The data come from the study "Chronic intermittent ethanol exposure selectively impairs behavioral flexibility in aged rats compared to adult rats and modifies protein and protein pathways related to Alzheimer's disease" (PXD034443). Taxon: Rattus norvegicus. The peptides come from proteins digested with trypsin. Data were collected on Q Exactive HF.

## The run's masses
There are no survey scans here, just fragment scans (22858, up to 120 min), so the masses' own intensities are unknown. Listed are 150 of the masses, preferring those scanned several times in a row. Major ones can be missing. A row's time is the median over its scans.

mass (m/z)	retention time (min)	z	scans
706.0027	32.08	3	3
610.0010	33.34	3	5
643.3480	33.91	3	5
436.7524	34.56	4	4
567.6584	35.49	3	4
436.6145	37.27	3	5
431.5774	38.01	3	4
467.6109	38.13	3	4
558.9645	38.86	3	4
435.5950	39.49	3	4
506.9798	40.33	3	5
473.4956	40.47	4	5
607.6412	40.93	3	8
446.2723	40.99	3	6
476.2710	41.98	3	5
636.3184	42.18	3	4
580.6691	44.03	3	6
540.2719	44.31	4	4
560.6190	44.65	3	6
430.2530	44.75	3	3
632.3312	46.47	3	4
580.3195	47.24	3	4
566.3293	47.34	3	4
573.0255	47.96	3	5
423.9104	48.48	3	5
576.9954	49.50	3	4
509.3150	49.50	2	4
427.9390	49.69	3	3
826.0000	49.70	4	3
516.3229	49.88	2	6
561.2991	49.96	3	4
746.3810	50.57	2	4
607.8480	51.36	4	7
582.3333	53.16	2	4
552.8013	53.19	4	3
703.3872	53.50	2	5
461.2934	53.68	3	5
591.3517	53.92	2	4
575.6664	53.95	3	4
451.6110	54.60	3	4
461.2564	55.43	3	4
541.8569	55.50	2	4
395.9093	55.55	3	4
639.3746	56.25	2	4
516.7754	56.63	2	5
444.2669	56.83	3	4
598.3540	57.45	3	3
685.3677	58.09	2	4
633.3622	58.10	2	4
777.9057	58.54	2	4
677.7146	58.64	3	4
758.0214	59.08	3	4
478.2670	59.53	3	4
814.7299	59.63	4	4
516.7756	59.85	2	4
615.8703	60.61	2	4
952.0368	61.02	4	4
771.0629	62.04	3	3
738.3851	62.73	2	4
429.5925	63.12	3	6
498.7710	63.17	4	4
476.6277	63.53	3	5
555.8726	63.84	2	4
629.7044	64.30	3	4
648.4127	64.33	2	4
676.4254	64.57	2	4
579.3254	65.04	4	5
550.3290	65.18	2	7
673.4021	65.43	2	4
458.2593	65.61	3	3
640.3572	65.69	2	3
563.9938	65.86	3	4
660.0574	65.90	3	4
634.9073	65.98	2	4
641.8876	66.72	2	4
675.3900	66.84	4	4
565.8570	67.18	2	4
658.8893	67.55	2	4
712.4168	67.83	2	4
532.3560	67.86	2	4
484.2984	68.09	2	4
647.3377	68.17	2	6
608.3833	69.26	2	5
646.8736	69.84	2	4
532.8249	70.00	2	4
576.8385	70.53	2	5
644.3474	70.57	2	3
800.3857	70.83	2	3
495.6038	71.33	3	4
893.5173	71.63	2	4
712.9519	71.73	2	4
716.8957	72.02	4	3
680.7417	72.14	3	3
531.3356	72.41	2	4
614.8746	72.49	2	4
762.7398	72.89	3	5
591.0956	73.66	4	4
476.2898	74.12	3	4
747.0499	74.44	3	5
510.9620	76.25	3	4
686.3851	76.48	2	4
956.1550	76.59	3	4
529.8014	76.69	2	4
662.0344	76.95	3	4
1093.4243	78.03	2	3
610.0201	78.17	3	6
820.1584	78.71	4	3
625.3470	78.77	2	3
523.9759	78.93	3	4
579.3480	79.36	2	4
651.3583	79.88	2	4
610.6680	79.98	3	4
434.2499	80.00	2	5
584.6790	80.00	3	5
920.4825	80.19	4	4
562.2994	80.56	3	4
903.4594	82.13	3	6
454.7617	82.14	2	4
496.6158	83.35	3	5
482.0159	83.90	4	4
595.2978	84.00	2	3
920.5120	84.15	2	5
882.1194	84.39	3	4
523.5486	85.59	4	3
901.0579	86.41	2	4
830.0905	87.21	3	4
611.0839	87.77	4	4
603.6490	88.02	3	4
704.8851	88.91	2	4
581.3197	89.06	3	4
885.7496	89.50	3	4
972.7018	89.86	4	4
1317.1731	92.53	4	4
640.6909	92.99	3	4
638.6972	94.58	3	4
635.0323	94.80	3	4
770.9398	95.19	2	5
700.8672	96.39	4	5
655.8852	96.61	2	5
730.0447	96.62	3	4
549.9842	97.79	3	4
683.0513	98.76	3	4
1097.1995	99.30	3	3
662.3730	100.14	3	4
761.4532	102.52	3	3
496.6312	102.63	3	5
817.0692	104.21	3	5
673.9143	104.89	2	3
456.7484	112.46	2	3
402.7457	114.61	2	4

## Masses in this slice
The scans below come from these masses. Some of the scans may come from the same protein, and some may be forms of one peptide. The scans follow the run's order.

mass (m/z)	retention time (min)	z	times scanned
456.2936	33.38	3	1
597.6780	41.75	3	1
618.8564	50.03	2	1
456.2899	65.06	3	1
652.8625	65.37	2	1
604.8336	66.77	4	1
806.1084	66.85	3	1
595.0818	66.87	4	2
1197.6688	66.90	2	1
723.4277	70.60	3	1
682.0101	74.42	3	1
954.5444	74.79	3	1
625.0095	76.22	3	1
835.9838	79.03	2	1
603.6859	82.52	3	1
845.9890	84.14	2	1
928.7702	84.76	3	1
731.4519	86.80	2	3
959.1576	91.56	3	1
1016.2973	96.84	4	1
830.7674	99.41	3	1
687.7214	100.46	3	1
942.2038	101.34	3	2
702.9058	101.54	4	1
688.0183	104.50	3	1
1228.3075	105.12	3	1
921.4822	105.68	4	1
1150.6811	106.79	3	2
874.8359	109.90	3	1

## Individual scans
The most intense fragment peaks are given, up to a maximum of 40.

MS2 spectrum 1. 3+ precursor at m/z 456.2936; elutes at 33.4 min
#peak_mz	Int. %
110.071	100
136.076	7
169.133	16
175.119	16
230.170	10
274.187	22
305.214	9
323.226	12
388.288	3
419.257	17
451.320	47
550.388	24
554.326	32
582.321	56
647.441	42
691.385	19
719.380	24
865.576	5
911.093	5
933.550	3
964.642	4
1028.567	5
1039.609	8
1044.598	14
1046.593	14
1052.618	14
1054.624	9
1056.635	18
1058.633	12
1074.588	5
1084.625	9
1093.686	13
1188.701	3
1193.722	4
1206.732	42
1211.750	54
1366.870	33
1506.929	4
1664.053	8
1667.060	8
Potential peptides:
- [+304.2071]-GGLEK[+304.2071]VR: very weak, 35%
Source protein: Spliceosome associated factor 3, U4/U6 recycling protein (Sart3, D3ZAS8), if the peptide is right
Ions assigned:
1366.87: precursor
274.19: y2
419.26: b2
175.12: y1
1093.69: b5
305.21: whole tag

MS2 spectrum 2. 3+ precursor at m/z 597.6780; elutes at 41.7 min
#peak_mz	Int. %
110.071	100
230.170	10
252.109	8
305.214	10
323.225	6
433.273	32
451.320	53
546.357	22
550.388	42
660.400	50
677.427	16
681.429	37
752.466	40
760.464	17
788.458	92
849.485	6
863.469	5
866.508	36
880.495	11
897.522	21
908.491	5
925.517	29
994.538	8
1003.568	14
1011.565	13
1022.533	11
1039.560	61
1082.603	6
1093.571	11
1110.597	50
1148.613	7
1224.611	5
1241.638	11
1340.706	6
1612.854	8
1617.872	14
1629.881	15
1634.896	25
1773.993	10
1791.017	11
Potential peptides:
- [+304.2071]-QLNQHNAMVK[+304.2071]: very strong, 99%
Source protein: MAM domain-containing glycosylphosphatidylinositol anchor protein 1 (Mdga1, P85171)
Ions assigned:
110.07: H immonium
788.46: b4
1039.56: b6
451.32: y1
660.40: b3
1110.60: b7
550.39: y2
752.47: y4
681.43: y3
866.51: y5
433.27: b1
925.52: b5
546.36: b2
897.52: a5
760.46: a4
1003.57: y6
1011.57: a6
1022.53: b6-NH3
1791.02: precursor
1093.57: b7-NH3
1241.64: b8
305.21: whole tag
252.11: internal HN
849.49: y5-NH3
1082.60: a7
1340.71: b9
1224.61: b8-NH3
908.49: b5-NH3

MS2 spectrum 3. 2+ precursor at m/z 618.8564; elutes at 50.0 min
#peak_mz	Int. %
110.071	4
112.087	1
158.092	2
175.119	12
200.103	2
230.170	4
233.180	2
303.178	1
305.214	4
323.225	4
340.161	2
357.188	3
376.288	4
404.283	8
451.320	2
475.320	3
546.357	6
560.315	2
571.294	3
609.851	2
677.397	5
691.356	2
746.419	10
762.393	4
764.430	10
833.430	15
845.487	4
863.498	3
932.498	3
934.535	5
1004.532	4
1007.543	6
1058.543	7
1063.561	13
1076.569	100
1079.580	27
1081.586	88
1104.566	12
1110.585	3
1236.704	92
Potential peptides:
- [+304.2071]-VAAMSVAQR: very strong, 99%
Source protein: RNA helicase (Dhx15, D3ZD97)
Ions assigned:
1236.70: precursor
833.43: y8
175.12: y1
764.43: b5
746.42: b5-H2O
404.28: b1
546.36: b3
677.40: b4
934.54: b7
305.21: whole tag
762.39: y7
845.49: b6-H2O
376.29: a1
475.32: b2
863.50: b6
357.19: y3-NH3
691.36: y6
158.09: y1-NH3
560.32: y5
609.85: precursor-H2O²⁺
303.18: y2
112.09: R-NH3 immonium

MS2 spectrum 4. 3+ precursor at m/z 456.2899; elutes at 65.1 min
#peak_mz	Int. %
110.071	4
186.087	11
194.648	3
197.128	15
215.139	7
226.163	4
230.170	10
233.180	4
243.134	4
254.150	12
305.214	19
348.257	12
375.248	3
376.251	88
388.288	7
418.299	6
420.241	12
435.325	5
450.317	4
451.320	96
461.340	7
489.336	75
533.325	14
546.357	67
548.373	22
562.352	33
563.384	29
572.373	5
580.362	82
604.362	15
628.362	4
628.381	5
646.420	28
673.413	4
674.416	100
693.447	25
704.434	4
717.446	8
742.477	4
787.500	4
Potential peptides:
- [+304.2071]-ALGQLEK[+304.2071]: very strong, 99%
Source protein: Spliceosome associated factor 3, U4/U6 recycling protein (Sart3, D3ZAS8)
Ions assigned:
674.42: b4
451.32: y1
376.25: b1
580.36: y2
489.34: b2
546.36: b3
562.35: y2-H2O
646.42: a4
693.45: y3
305.21: whole tag
348.26: a1
186.09: internal GQ
461.34: a2
215.14: internal LE-CO
787.50: b5
226.16: y1²⁺
243.13: internal LE

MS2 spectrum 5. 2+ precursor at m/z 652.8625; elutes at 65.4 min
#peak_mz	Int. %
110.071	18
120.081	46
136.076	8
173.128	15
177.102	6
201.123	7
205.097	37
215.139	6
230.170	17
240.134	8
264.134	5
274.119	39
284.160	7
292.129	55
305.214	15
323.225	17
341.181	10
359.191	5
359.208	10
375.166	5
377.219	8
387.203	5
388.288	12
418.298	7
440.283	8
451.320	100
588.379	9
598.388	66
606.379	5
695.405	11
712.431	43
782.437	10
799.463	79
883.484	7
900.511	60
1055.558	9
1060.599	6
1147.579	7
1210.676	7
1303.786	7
Potential peptides:
- FGSLTSNFK[+304.2071]: very strong, 99%
Source protein: Fibrinogen alpha chain (Fga, P06399)
Ions assigned:
451.32: y1
799.46: y4
598.39: y2
900.51: y5
292.13: b3
120.08: F immonium
712.43: y3
274.12: b3-H2O
205.10: b2
305.21: whole tag
173.13: internal SL-CO
695.41: y3-NH3
782.44: y4-NH3
883.48: y5-NH3
201.12: internal SL
177.10: a2
215.14: internal LT
359.19: internal GSLT
264.13: a3
387.20: b4-H2O

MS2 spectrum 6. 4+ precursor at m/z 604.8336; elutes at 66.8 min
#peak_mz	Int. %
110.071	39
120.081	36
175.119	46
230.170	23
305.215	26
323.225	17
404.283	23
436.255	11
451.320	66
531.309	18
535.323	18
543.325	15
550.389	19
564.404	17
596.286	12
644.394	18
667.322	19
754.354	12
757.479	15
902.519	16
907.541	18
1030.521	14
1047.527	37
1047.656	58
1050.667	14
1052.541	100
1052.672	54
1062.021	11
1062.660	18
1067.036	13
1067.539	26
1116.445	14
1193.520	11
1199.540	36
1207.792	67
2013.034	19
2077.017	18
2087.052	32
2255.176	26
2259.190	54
Potential peptides:
- [+304.2071]-VMLGETNPADSK[+304.2071]PGTIR and a sodium ion in place of a proton (+21.982 Da), position not fixed by the fragments: weak, 40%
Source protein: Nucleoside diphosphate kinase B (Nme2, P19804) (or a close relative), if the peptide is right
Ions assigned:
175.12: y1
305.22: whole tag
404.28: b1
2013.03: y16
535.32: b2
1062.66: y7
543.33: y5

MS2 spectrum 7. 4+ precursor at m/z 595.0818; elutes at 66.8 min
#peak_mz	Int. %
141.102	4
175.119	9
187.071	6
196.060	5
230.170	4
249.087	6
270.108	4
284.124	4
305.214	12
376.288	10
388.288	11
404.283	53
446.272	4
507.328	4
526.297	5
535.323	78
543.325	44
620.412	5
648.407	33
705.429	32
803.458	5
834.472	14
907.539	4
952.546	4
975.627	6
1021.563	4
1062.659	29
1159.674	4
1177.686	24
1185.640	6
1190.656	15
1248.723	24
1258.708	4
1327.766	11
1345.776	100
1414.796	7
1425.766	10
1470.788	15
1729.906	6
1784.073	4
Potential peptides:
- [+304.2071]-VMLGETN[-17.0265]PADSK[+304.2071]PGTIR: moderate, 75%
Source protein: Nucleoside diphosphate kinase B (Nme2, P19804) (or a close relative), if the peptide is right
Ions assigned:
1345.78: y10
535.32: b2
404.28: b1
543.33: y5
648.41: b3
705.43: b4
1062.66: y7
1177.69: y8
1248.72: y9
834.47: b5
305.21: whole tag
1327.77: y10-H2O
376.29: a1
1425.77: y11-NH3
175.12: y1
975.63: y6
187.07: internal GE
1729.91: y14
803.46: internal PADSK[+304.2071]
620.41: a3
526.30: y5-NH3
1159.67: y8-H2O
446.27: y4
507.33: a2
284.12: internal PAD

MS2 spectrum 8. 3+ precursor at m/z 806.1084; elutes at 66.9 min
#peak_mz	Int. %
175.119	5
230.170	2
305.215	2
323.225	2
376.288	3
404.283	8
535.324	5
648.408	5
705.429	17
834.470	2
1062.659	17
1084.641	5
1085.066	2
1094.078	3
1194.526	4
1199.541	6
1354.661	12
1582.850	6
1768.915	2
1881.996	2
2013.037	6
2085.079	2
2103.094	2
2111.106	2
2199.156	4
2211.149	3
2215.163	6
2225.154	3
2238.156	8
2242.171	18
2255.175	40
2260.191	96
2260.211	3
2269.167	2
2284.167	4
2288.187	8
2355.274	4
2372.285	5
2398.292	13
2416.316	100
Potential peptides:
- [+304.2071]-VMLGETNPADSK[+304.2071]PGTIR + a sodium ion in place of a proton (+21.982 Da) (site open): weak, 40%
Source protein: Nucleoside diphosphate kinase B (Nme2, P19804) (or a close relative), if the peptide is right
Ions assigned:
2416.32: precursor
1062.66: y7
705.43: b4
1354.66: b10
404.28: b1
1582.85: y12
2013.04: y16
175.12: y1
648.41: b3
535.32: b2
376.29: a1
2111.11: b15-H2O
305.22: whole tag
1768.92: y14
834.47: b5
1882.00: y15

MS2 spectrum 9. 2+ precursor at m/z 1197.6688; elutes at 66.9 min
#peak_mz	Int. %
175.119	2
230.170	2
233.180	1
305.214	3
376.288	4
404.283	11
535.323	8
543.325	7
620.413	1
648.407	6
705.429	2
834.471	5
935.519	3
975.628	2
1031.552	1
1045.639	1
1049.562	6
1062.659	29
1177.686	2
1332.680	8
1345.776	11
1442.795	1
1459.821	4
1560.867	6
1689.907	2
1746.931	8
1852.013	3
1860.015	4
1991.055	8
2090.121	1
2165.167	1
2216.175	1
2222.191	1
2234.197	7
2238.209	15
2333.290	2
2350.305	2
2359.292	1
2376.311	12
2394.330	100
Potential peptides:
- [+304.2071]-VMLGETNPADSK[+304.2071]PGTIR: very strong, 99%
Source protein: Nucleoside diphosphate kinase B (Nme2, P19804) (or a close relative)
Ions assigned:
2394.33: precursor
1062.66: y7
404.28: b1
1345.78: y10
1746.93: y14
535.32: b2
1991.06: y16
1332.68: b10
543.33: y5
1049.56: b7
648.41: b3
1560.87: y12
834.47: b5
1860.02: y15
376.29: a1
1459.82: y11
935.52: b6
305.21: whole tag
1852.01: b12
175.12: y1
705.43: b4
1177.69: y8
1689.91: y13
975.63: y6
2090.12: b15-NH3
620.41: a3
1045.64: y7-NH3
1031.55: b7-H2O
1442.80: y11-NH3

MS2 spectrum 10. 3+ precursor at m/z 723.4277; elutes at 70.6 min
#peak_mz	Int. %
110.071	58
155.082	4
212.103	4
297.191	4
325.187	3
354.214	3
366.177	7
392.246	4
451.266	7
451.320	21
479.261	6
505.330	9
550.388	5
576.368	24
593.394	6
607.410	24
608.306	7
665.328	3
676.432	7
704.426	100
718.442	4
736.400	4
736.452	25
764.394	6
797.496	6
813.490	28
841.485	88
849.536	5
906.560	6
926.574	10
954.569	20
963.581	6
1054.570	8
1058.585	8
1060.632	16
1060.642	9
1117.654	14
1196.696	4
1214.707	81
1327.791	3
Potential peptides:
- [+304.2071]-SLAQHIPGPGGIEGVK[+304.2071]: very strong, 99%
Source protein: Syntaxin-binding protein 5 (Stxbp5, Q9WU70)
Ions assigned:
704.43: b4
841.49: b5
1214.71: y10
110.07: H immonium
813.49: a5
736.45: y4
607.41: y3
576.37: b3
451.32: y1
954.57: b6
1060.63: y8
1117.65: y9
926.57: a6
505.33: b2
676.43: a4
366.18: internal PGPGG
906.56: y6
963.58: y7
479.26: internal PGPGGI
849.54: y5
550.39: y2
1196.70: y10-H2O
718.44: y4-H2O
392.25: b1
155.08: internal PG
212.10: internal GPG
1327.79: y11
325.19: internal PGGI

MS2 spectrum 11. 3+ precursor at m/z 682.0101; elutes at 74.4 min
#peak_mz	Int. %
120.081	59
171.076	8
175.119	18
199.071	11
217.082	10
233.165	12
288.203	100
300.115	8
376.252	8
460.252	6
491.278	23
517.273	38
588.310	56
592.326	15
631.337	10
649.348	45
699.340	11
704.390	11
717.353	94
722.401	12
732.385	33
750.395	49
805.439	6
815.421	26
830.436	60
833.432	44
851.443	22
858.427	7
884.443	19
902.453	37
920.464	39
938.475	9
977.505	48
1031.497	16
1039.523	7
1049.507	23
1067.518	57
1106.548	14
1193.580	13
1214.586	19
Potential peptides:
- [+304.2071]-ADTGTTSEFIEAGGDIR: very strong, 99%
Source protein: Fibrinogen alpha chain (Fga, P06399)
Ions assigned:
288.20: y2
717.35: y7
830.44: y8
120.08: F immonium
1067.52: b8
588.31: y6
750.40: b5
977.51: y9
649.35: b4
833.43: b6-H2O
920.46: b7-H2O
517.27: y5
732.39: b5-H2O
491.28: b2
1049.51: b8-H2O
851.44: b6
1214.59: b9
175.12: y1
592.33: b3
1106.55: y10
1193.58: y11
722.40: a5
199.07: internal DT-H2O
699.34: y7-H2O
631.34: b4-H2O
217.08: internal DT
938.48: b7
376.25: b1
1039.52: a8
460.25: y4

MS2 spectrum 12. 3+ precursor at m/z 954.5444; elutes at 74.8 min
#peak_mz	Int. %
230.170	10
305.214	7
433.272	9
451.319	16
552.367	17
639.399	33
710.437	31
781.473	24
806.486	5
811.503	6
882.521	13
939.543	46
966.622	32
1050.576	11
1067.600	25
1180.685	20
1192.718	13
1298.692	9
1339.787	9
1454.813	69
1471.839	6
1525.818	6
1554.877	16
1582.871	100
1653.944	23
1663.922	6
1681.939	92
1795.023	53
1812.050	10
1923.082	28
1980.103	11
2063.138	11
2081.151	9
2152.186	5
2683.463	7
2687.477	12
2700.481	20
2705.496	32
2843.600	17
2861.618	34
Potential peptides:
- [+304.2071]-QTK[+304.2071]PEFDQVLQGTAASTK[+304.2071]: very strong, 99%
Source protein: Exocyst complex component 7 (Exoc7, O54922)
Ions assigned:
1582.87: b8
1681.94: b9
1454.81: b7
1795.02: b10
939.54: y7
2861.62: precursor
639.40: y3
966.62: b3
710.44: y4
1923.08: b11
1067.60: y8
781.47: y5
1653.94: a9
1180.69: y9
552.37: y2
451.32: y1
1554.88: a8
882.52: y6
1192.72: b5
1980.10: b12
1050.58: y8-NH3
2063.14: b13-H2O
2081.15: b13
1339.79: b6
433.27: b1
305.21: whole tag
1663.92: b9-H2O
2152.19: b14

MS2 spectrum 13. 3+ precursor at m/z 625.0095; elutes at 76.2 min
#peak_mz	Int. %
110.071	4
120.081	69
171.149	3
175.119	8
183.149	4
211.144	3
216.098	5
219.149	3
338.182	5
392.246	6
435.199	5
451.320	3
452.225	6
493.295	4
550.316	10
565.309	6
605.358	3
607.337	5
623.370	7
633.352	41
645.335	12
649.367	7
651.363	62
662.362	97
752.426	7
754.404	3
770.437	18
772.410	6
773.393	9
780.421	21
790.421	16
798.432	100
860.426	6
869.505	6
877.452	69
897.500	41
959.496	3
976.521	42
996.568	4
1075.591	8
Potential peptides:
- [+304.2071]-STGTFVVSQPLNYR: very strong, 99%
Source protein: 4-trimethylaminobutyraldehyde dehydrogenase (Aldh9a1, Q9JLJ3)
Ions assigned:
798.43: b5
662.36: y5
877.45: y7
120.08: F immonium
651.36: b4
976.52: y8
897.50: b6
633.35: b4-H2O
780.42: b5-H2O
770.44: a5
790.42: y6
645.34: y5-NH3
550.32: b3
773.39: y6-NH3
1075.59: y9
175.12: y1
623.37: a4
565.31: y4
452.23: y3
860.43: y7-NH3
392.25: b1
869.51: a6
216.10: internal SQ
435.20: y3-NH3
338.18: y2
493.30: b2
183.15: internal PL-CO
996.57: b7
211.14: internal PL
959.50: y8-NH3

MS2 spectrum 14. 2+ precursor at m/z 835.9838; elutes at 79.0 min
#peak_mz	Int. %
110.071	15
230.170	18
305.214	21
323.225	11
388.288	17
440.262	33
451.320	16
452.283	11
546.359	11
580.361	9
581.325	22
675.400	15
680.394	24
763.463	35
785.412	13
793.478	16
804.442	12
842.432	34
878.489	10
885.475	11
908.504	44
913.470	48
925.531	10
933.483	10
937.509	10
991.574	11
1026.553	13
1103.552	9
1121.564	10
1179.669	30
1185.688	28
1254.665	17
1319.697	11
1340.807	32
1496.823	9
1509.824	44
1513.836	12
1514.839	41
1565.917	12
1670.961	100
Potential peptides:
- [+304.2071]-FEVLDK[+304.2071]PQS: very strong, 99%
Source protein: ATP synthase peripheral stalk subunit F6, mitochondrial (Atp5pf, P21571)
Ions assigned:
1670.96: precursor
908.50: b5
763.46: y4
1340.81: b6
680.39: b3
581.33: b2
305.21: whole tag
793.48: b4
1565.92: b8
452.28: b1
991.57: y6
878.49: y5

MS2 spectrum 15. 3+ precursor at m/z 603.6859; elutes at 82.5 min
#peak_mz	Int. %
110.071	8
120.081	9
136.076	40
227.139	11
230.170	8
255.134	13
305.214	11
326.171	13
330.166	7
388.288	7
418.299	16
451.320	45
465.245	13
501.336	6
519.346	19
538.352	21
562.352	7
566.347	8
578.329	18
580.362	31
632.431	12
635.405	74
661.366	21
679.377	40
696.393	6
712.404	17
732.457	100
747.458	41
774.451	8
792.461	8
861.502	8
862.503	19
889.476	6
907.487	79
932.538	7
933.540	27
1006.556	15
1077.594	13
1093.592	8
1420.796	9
Potential peptides:
- [+304.2071]-C[+57.0215]LTIDVAPPSK[+304.2071]: very strong, 99%
Source protein: Spliceosome associated factor 3, U4/U6 recycling protein (Sart3, D3ZAS8)
Ions assigned:
732.46: y4
907.49: b5
635.41: y3
451.32: y1
679.38: b3
538.35: y2
661.37: b3-H2O
578.33: b2
1006.56: b6
1077.59: b7
465.25: b1
305.21: whole tag
774.45: b4-H2O
792.46: b4
330.17: internal TID
889.48: b5-H2O

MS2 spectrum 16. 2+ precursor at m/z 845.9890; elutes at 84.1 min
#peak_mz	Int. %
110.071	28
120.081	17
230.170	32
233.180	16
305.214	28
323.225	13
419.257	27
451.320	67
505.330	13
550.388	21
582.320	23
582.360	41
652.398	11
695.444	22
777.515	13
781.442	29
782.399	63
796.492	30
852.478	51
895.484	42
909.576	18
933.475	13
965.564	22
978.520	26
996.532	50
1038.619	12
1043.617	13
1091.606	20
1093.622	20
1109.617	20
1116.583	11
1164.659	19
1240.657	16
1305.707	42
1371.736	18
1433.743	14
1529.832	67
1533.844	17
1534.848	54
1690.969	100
Potential peptides:
- [+304.2071]-NYAELTIMK[+304.2071]: very strong, 99%
Source protein: Cytoplasmic linker associated protein 1 (Clasp1, F1LNQ9)
Ions assigned:
1690.97: precursor
451.32: y1
782.40: b4
996.53: b6
895.48: b5
582.36: y2
796.49: y4
305.21: whole tag
419.26: b1
978.52: b6-H2O
582.32: b2
695.44: y3
1109.62: b7
1091.61: b7-H2O
909.58: y5
1240.66: b8
1038.62: y6
Likely interfering peptide: [+304.2071]-TVFEALQAPAC[+57.0215]HENLVK[+304.2071] (3+, m/z 845.80): b2 505.33, y2 550.39, b3 652.40, y4 777.52, b4 781.44, b5 852.48, b6 965.56, y6 1043.62, b7 1093.62, b8 1164.66, y9 1371.74

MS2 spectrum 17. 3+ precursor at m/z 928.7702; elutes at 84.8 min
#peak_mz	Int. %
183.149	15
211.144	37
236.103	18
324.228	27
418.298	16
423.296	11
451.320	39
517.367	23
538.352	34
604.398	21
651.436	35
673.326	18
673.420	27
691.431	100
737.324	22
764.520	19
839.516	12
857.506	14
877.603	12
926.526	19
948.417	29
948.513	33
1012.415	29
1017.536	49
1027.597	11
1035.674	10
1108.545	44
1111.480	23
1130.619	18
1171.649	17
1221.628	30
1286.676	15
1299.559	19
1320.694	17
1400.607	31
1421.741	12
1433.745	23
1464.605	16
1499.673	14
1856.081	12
Potential peptides:
- [+304.2071]-LVSSPC[+57.0215]C[+57.0215]IVTSTYGW[+31.9898]TANM[+15.9949]ER: strong, 85%
Source protein: Heat shock protein HSP 90-beta (Hsp90ab1, P34058)
Ions assigned:
691.43: b4
1108.55: b7
948.51: b6
1400.61: y12-CH4SO
1221.63: b8
948.42: y8-CH4SO
1012.42: y8
673.42: b4-H2O
517.37: b2
1111.48: y9-CH4SO
737.32: y6
604.40: b3
1299.56: y11-CH4SO
673.33: y6-CH4SO
1320.69: b9
418.30: b1
1464.61: y12
1499.67: y13-CH4SO
1421.74: b10

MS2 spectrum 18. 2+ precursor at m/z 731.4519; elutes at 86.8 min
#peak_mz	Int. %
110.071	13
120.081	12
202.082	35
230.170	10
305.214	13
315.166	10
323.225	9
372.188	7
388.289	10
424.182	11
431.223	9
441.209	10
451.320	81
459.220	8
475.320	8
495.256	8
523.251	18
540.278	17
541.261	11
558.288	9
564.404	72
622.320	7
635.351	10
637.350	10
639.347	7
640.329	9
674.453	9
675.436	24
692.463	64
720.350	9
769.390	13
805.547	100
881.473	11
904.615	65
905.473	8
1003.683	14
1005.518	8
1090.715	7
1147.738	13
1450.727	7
Potential peptides:
- SNLGSVVLQLK[+304.2071]: very strong, 99%
Source protein: RNA helicase (Dhx15, D3ZD97)
Ions assigned:
805.55: y4
451.32: y1
564.40: y2
904.62: y5
692.46: y3
202.08: b2
675.44: y3-NH3
540.28: b6-H2O
1003.68: y6
305.21: whole tag
1147.74: y8
881.47: b9-NH3
541.26: b6-NH3
441.21: b5-H2O
315.17: b3
640.33: b7-NH3
431.22: a5
558.29: b6
674.45: y3-H2O
459.22: b5
372.19: b4
639.35: b7-H2O
1090.72: y7

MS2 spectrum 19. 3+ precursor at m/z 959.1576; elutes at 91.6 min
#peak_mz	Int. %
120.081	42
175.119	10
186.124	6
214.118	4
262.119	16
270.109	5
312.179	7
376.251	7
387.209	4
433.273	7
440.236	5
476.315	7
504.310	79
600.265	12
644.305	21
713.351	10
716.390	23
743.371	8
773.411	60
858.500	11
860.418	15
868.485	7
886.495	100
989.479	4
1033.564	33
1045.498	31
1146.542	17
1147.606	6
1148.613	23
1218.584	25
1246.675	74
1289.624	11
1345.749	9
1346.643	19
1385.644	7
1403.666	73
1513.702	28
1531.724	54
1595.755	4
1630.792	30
Potential peptides:
- [+304.2071]-AGAPN[+0.9840]GLFNVVQGGAATGQFLC[+57.0215]QHR: strong, 95%
Source protein: 4-trimethylaminobutyraldehyde dehydrogenase (Aldh9a1, Q9JLJ3)
Ions assigned:
886.50: b7
504.31: b3
1246.68: b10
773.41: b6
120.08: F immonium
1033.56: b8
1045.50: y8
1513.70: y14-NH3
716.39: b5
644.31: internal PN[+0.9840]GLFN
1146.54: y9
262.12: internal FN
860.42: y6
600.27: y4
858.50: a7
175.12: y1
713.35: y5
1345.75: b11
1385.64: y13-NH3
376.25: b1
868.49: b7-H2O
433.27: b2
476.32: a3
312.18: y2
1147.61: b9
186.12: internal NV-CO
440.24: y3
270.11: internal PN[+0.9840]G
214.12: internal NV

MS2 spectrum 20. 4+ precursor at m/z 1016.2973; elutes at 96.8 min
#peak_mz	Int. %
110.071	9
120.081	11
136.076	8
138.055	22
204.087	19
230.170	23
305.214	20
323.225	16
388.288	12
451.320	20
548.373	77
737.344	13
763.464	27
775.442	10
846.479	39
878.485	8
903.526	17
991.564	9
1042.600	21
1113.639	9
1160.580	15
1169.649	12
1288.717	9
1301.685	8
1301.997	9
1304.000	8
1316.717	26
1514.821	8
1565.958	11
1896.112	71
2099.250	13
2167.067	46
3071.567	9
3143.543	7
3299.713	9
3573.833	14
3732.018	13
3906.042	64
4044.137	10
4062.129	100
Against scan 14, this peptide measures about 2391.21 Da heavier. Shared peaks include that scan's y4 and y5. Shifted by that mass: that scan's b5 to 3299.71 (b20 here), b6 to 3732.02 (b21 here).
Potential peptides:
- [+304.2071]-GEMDK[+304.2071]FPTFNFEDPK[+304.2071]FEVLDK[+304.2071]PQS: strong, 90%
Source protein: ATP synthase peripheral stalk subunit F6, mitochondrial (Atp5pf, P21571)
Ions assigned:
1896.11: y11
2167.07: b13
763.46: y4
1316.72: b6
305.21: whole tag
3732.02: b21
737.34: b4
1169.65: b5
120.08: F immonium
3299.71: b20
1288.72: a6
878.49: y5
1514.82: b8

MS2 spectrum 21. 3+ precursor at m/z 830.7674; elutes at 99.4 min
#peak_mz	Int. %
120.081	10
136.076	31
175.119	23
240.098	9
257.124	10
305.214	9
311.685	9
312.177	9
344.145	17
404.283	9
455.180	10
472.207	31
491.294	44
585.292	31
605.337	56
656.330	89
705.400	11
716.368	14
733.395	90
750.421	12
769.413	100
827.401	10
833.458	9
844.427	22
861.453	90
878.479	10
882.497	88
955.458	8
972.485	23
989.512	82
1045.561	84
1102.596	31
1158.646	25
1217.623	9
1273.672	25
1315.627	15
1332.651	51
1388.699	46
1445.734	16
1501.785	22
Potential peptides:
- [+304.2071]-WNQQQLDDLYLIAIC[+57.0215]HR: very strong, 99%
Source protein: m7GpppX diphosphatase (Dcps, Q8K4F7)
Ions assigned:
769.41: y6
861.45: b4
733.40: b3
656.33: y5
882.50: y7
1045.56: y8
989.51: b5
605.34: b2
1332.65: b8
1388.70: y11
491.29: b1
136.08: Y immonium
585.29: y4
1102.60: b6
472.21: y3
1158.65: y9
1273.67: y10
175.12: y1
972.49: b5-NH3
1501.79: y12
844.43: b4-NH3
344.15: internal LDD
1445.73: b9
1315.63: b8-NH3
716.37: b3-NH3
705.40: a3
257.12: internal QQ
455.18: y3-NH3
1217.62: b7
833.46: a4
312.18: y2
305.21: whole tag

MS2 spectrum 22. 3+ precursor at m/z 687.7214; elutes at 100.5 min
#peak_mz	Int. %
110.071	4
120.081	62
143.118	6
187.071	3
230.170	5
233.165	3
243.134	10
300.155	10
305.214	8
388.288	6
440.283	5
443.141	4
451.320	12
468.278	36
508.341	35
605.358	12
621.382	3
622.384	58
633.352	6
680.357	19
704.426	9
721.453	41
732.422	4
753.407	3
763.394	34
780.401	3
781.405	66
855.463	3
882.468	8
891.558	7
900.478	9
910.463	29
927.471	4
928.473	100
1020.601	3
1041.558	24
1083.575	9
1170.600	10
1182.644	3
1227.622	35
Potential peptides:
- [+304.2071]-YPDTFLEGIVNGK[+304.2071]: very strong, 99%
Source protein: Potassium channel tetramerization domain containing 4 (Kctd4, D3ZXL9)
Ions assigned:
928.47: b5
781.41: b4
120.08: F immonium
622.38: y3
721.45: y4
468.28: b1
1227.62: b8
508.34: y2
763.39: b4-H2O
910.46: b5-H2O
1041.56: b6
680.36: b3
605.36: y3-NH3
451.32: y1
1170.60: b7
243.13: internal LE
300.16: internal LEG
900.48: a5
704.43: y4-NH3
305.21: whole tag
891.56: y6
440.28: a1
1020.60: y7
753.41: a4
187.07: internal EG

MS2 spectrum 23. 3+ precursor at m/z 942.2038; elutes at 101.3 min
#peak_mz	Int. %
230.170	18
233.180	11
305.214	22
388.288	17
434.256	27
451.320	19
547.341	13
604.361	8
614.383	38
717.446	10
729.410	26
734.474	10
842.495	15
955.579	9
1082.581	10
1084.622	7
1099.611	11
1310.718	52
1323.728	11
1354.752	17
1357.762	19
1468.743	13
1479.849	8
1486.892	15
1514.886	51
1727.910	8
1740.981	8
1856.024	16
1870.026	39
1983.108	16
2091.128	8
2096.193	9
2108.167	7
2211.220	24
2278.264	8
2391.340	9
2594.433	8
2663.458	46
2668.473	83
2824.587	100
Potential peptides:
- [+304.2071]-EIGLW[+31.9898]FK[+304.2071]PEELIDYK[+304.2071]: strong, 90%
Source protein: Nucleoside diphosphate kinase B (Nme2, P19804)
Ions assigned:
2824.59: precursor
1310.72: y8
1514.89: b7
1870.03: b10
614.38: y2
434.26: b1
729.41: y3
2211.22: b13
305.21: whole tag
451.32: y1
1983.11: b11
842.50: y4
1486.89: a7
547.34: b2
1082.58: b6
717.45: b4
2096.19: b12
2391.34: y14
955.58: y5
604.36: b3
2278.26: y13
1740.98: b9
2091.13: y11-NH3
1084.62: y6
2108.17: y11

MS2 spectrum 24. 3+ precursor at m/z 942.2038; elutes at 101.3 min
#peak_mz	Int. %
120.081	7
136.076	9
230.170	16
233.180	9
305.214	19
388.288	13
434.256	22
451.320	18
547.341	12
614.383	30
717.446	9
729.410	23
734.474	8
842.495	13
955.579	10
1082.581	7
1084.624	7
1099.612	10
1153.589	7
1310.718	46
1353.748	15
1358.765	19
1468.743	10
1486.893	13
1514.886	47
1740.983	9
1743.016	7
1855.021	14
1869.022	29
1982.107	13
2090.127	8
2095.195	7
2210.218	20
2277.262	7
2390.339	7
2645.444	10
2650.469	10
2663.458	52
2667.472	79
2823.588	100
Same precursor as scan 23 and at about the same time. The peaks in common include that scan's b9, y1, y2, y3, y4, y5, y6 and y8.
Potential peptides:
- [+304.2071]-EIGLW[+31.9898]FK[+304.2071]PEELIDYK[+304.2071]: strong, 90%
Source protein: Nucleoside diphosphate kinase B (Nme2, P19804)
Ions assigned:
1514.89: b7
1310.72: y8
614.38: y2
729.41: y3
434.26: b1
305.21: whole tag
451.32: y1
842.50: y4
1486.89: a7
547.34: b2
955.58: y5
136.08: Y immonium
717.45: b4
1740.98: b9
1082.58: b6
1084.62: y6
120.08: F immonium
1743.02: y9

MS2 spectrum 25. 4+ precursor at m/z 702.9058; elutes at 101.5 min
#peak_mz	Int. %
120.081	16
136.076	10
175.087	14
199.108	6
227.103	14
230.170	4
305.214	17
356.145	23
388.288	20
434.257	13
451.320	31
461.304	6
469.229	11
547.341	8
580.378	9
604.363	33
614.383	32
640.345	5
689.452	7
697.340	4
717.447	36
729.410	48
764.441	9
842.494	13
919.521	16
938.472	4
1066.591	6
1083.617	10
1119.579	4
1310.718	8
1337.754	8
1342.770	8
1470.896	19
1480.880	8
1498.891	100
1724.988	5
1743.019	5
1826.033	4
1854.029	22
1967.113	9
Relative to scan 23, this peptide measures about 16.00 Da lighter. The peaks in common include that scan's b2, b3, b4, y1, y2, y3, y4 and y8. Moved by the same mass: that scan's b6 to 1066.59, b7 to 1498.89, b9 to 1724.99, b10 to 1854.03, b11 to 1967.11.
Potential peptides:
- [+304.2071]-EIGLW[+15.9949]FK[+304.2071]PEELIDYK[+304.2071]: strong, 90%
Source protein: Nucleoside diphosphate kinase B (Nme2, P19804)
Ions assigned:
1498.89: b7
729.41: y3
717.45: b4
604.36: b3
614.38: y2
451.32: y1
356.15: internal PEE
1854.03: b10
1470.90: a7
305.21: whole tag
120.08: F immonium
919.52: b5
227.10: internal PE
842.49: y4
434.26: b1
469.23: internal PEEL
136.08: Y immonium
1967.11: b11
580.38: internal FK[+304.2071]
1310.72: y8
1480.88: b7-H2O
547.34: b2
689.45: a4
199.11: internal PE-CO
1066.59: b6
1743.02: y9
1724.99: b9
697.34: internal PEELID
1826.03: a10

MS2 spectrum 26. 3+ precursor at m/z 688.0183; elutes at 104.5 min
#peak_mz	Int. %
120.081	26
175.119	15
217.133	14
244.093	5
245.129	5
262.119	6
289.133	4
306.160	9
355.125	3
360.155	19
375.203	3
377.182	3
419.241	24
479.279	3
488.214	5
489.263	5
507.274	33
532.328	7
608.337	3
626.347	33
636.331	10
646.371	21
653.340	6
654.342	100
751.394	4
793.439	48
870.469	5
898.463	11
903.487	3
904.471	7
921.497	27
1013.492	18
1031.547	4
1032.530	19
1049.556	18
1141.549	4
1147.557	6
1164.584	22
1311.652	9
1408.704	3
Potential peptides:
- [+304.2071]-DSFPFDQQFNILMR: very strong, 99%
Source protein: Cytoplasmic linker associated protein 1 (Clasp1, F1LNQ9)
Ions assigned:
654.34: b3
793.44: y6
507.27: b2
626.35: a3
921.50: y7
120.08: F immonium
419.24: y3
1164.58: y9
646.37: y5
360.16: internal PFD
1032.53: y8-NH3
1013.49: b6
1049.56: y8
175.12: y1
217.13: internal FP-CO
898.46: b5
636.33: b3-H2O
1311.65: y10
306.16: y2
904.47: y7-NH3
532.33: y4
1147.56: y9-NH3
262.12: internal FN
245.13: internal FP
244.09: internal DQ
489.26: b2-H2O
870.47: a5
488.21: internal PFDQ
751.39: b4
1141.55: b7
289.13: y2-NH3
1408.70: y11
375.20: internal FNI
479.28: a2

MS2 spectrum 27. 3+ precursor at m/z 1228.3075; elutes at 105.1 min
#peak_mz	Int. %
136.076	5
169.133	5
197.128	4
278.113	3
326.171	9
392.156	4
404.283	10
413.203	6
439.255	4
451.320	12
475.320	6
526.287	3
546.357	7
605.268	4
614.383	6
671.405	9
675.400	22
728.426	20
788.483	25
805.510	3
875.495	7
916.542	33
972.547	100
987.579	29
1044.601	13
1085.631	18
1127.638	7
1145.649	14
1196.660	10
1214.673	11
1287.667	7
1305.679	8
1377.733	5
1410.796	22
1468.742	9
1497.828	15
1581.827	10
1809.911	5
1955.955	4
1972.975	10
Potential peptides:
- [+304.2071]-VAAELQAGTC[+57.0215]YINNYNVSPVELPFGGYK[+304.2071]: very strong, 99%
Source protein: 4-trimethylaminobutyraldehyde dehydrogenase (Aldh9a1, Q9JLJ3)
Ions assigned:
972.55: y6
916.54: b6
987.58: b7
788.48: b5
675.40: b4
1410.80: y10
728.43: y4
1085.63: y7
1497.83: y11
1145.65: b9
1044.60: b8
451.32: y1
1214.67: y8
1196.66: y8-H2O
404.28: b1
1972.98: b15
1581.83: b12
326.17: internal PVE
1468.74: b11
671.41: y3
1305.68: b10
1127.64: b9-H2O
875.50: y5
546.36: b3
1287.67: b10-H2O
413.20: internal SPVE
475.32: b2
614.38: y2
1809.91: b14
136.08: Y immonium
169.13: internal PV-CO
197.13: internal PV
439.26: internal PVEL
392.16: internal NNY
1955.96: b15-NH3
278.11: internal NY

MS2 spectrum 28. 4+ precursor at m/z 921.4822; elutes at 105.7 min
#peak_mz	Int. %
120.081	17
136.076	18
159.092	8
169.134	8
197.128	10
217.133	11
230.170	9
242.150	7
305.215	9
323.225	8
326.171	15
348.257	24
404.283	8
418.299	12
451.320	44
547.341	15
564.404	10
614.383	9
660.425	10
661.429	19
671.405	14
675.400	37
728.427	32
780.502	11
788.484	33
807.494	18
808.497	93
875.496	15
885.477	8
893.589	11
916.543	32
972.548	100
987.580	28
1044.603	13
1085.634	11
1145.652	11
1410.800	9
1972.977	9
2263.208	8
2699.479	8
Same neutral mass as scan 27, in a different charge state. Shared peaks include scan 27's y1, y2, y3, y4, y5, y6, y7 and y10.
Potential peptides:
- [+304.2071]-VAAELQAGTC[+57.0215]YINNYNVSPVELPFGGYK[+304.2071]: very strong, 99%
Source protein: 4-trimethylaminobutyraldehyde dehydrogenase (Aldh9a1, Q9JLJ3)
Ions assigned:
972.55: y6
451.32: y1
675.40: b4
788.48: b5
728.43: y4
916.54: b6
987.58: b7
136.08: Y immonium
120.08: F immonium
326.17: internal PVE
875.50: y5
671.41: y3
1044.60: b8
1145.65: b9
1085.63: y7
197.13: internal PV
305.22: whole tag
614.38: y2
1410.80: y10
1972.98: b15
169.13: internal PV-CO
404.28: b1
242.15: internal LQ

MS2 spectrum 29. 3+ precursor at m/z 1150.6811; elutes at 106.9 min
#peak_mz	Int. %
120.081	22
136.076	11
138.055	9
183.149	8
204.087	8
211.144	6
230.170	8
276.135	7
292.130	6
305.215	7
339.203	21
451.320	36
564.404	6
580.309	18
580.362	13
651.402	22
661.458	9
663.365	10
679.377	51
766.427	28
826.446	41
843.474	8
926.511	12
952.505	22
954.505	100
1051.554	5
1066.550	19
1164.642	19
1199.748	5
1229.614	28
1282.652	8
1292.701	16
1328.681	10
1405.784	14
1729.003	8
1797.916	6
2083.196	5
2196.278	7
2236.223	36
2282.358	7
Potential peptides:
- [+304.2071]-AMIFK[+304.2071]PSPFTPVSALLLAEIYTK[+304.2071]: weak, 60%
Source protein: 4-trimethylaminobutyraldehyde dehydrogenase (Aldh9a1, Q9JLJ3), if the peptide is right
Ions assigned:
451.32: y1
120.08: F immonium
136.08: Y immonium
1729.00: b10
305.22: whole tag
2196.28: b15
2083.20: b14
1199.75: b5

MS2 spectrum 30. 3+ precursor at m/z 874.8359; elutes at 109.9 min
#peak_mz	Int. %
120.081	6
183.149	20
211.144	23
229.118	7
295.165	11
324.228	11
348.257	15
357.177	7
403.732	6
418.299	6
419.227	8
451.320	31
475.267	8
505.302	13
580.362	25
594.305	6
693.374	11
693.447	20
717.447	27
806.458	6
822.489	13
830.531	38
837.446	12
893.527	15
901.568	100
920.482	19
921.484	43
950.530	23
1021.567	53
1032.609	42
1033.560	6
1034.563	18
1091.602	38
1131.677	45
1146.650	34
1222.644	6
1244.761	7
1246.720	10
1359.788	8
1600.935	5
Potential peptides:
- [+304.2071]-ILGELAMVLDQIEAELEK[+304.2071]: very strong, 99%
Source protein: Ganglioside-induced differentiation-associated protein 1-like 1 (Gdap1l1, B4F774)
Ions assigned:
901.57: b6
1131.68: b8
1032.61: b7
830.53: b5
451.32: y1
717.45: b4
580.36: y2
693.45: y3
893.53: y5
822.49: y4
1359.79: b10
229.12: internal LD
1244.76: b9
357.18: internal LDQ
418.30: b1
1600.94: b12

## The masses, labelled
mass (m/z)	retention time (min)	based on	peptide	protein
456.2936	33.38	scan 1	[+304.2071]-GGLEK[+304.2071]VR (only a guess)	Sart3, if the peptide is right
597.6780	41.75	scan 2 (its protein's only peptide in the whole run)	[+304.2071]-QLNQHNAMVK[+304.2071]	Mdga1 (rests on one peptide)
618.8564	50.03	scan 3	[+304.2071]-VAAMSVAQR	Dhx15
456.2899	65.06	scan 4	[+304.2071]-ALGQLEK[+304.2071]	Sart3
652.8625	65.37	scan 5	FGSLTSNFK[+304.2071]	Fga
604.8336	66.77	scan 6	[+304.2071]-VMLGETNPADSK[+304.2071]PGTIR with a sodium ion in place of a proton (+21.982 Da) (unlocalised) (only a guess)	Nme2 (or a close relative), if the peptide is right
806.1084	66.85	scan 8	[+304.2071]-VMLGETNPADSK[+304.2071]PGTIR plus a sodium ion in place of a proton (+21.982 Da), site not determined (only a guess)	Nme2 (or a close relative), if the peptide is right
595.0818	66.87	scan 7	[+304.2071]-VMLGETN[-17.0265]PADSK[+304.2071]PGTIR (uncertain)	Nme2 (or a close relative), if the peptide is right
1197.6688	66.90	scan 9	[+304.2071]-VMLGETNPADSK[+304.2071]PGTIR	Nme2 (or a close relative)
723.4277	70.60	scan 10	[+304.2071]-SLAQHIPGPGGIEGVK[+304.2071]	Stxbp5
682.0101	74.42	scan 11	[+304.2071]-ADTGTTSEFIEAGGDIR	Fga
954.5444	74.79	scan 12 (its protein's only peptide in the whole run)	[+304.2071]-QTK[+304.2071]PEFDQVLQGTAASTK[+304.2071]	Exoc7 (rests on one peptide)
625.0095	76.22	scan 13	[+304.2071]-STGTFVVSQPLNYR	Aldh9a1
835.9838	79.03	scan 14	[+304.2071]-FEVLDK[+304.2071]PQS	Atp5pf
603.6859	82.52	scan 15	[+304.2071]-C[+57.0215]LTIDVAPPSK[+304.2071]	Sart3
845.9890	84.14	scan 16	[+304.2071]-NYAELTIMK[+304.2071]	Clasp1
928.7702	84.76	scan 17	[+304.2071]-LVSSPC[+57.0215]C[+57.0215]IVTSTYGW[+31.9898]TANM[+15.9949]ER	Hsp90ab1
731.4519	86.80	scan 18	SNLGSVVLQLK[+304.2071]	Dhx15
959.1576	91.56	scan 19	[+304.2071]-AGAPN[+0.9840]GLFNVVQGGAATGQFLC[+57.0215]QHR	Aldh9a1
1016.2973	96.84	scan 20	[+304.2071]-GEMDK[+304.2071]FPTFNFEDPK[+304.2071]FEVLDK[+304.2071]PQS	Atp5pf
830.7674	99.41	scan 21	[+304.2071]-WNQQQLDDLYLIAIC[+57.0215]HR	Dcps
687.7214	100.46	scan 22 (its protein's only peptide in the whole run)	[+304.2071]-YPDTFLEGIVNGK[+304.2071]	Kctd4 (rests on one peptide)
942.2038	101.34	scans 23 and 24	[+304.2071]-EIGLW[+31.9898]FK[+304.2071]PEELIDYK[+304.2071]	Nme2
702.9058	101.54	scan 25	[+304.2071]-EIGLW[+15.9949]FK[+304.2071]PEELIDYK[+304.2071]	Nme2
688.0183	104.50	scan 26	[+304.2071]-DSFPFDQQFNILMR	Clasp1
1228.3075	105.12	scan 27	[+304.2071]-VAAELQAGTC[+57.0215]YINNYNVSPVELPFGGYK[+304.2071]	Aldh9a1
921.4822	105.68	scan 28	[+304.2071]-VAAELQAGTC[+57.0215]YINNYNVSPVELPFGGYK[+304.2071]	Aldh9a1
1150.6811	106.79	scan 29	[+304.2071]-AMIFK[+304.2071]PSPFTPVSALLLAEIYTK[+304.2071] (uncertain)	Aldh9a1, if the peptide is right
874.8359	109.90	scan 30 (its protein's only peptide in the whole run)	[+304.2071]-ILGELAMVLDQIEAELEK[+304.2071]	Gdap1l1 (rests on one peptide)

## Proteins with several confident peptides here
- Scans 3 and 18: 2 peptides of RNA helicase (Dhx15, D3ZD97). These scans cover residues 197-205 and 506-516 of its 796 residues.
- Scans 4 and 15: 2 peptides of Spliceosome associated factor 3, U4/U6 recycling protein (Sart3, D3ZAS8). These scans cover residues 305-311 and 686-696 of its 978 residues. Scan 1 may belong here too.
- Scans 5 and 11: 2 peptides of Fibrinogen alpha chain (Fga, P06399). These scans cover residues 20-36 and 468-476 of its 782 residues.
- Scans 9, 23, 24 and 25: 2 peptides of Nucleoside diphosphate kinase B (Nme2, P19804). These scans cover residues 89-105 and 129-143 of its 152 residues. 1 of the peptides could also come from a close relative. Scans 6, 7 and 8 may belong here too.
- Scans 13, 19, 27 and 28: 3 peptides of 4-trimethylaminobutyraldehyde dehydrogenase (Aldh9a1, Q9JLJ3). These scans cover residues 2-15, 199-223 and 434-461 of its 494 residues. Scan 29 may belong here too.
- Scans 14 and 20: 2 peptides of ATP synthase peripheral stalk subunit F6, mitochondrial (Atp5pf, P21571). These scans cover residues 85-108 of its 108 residues.
- Scans 16 and 26: 2 peptides of Cytoplasmic linker associated protein 1 (Clasp1, F1LNQ9). These scans cover residues 1008-1021 and 1423-1431 of its 1578 residues.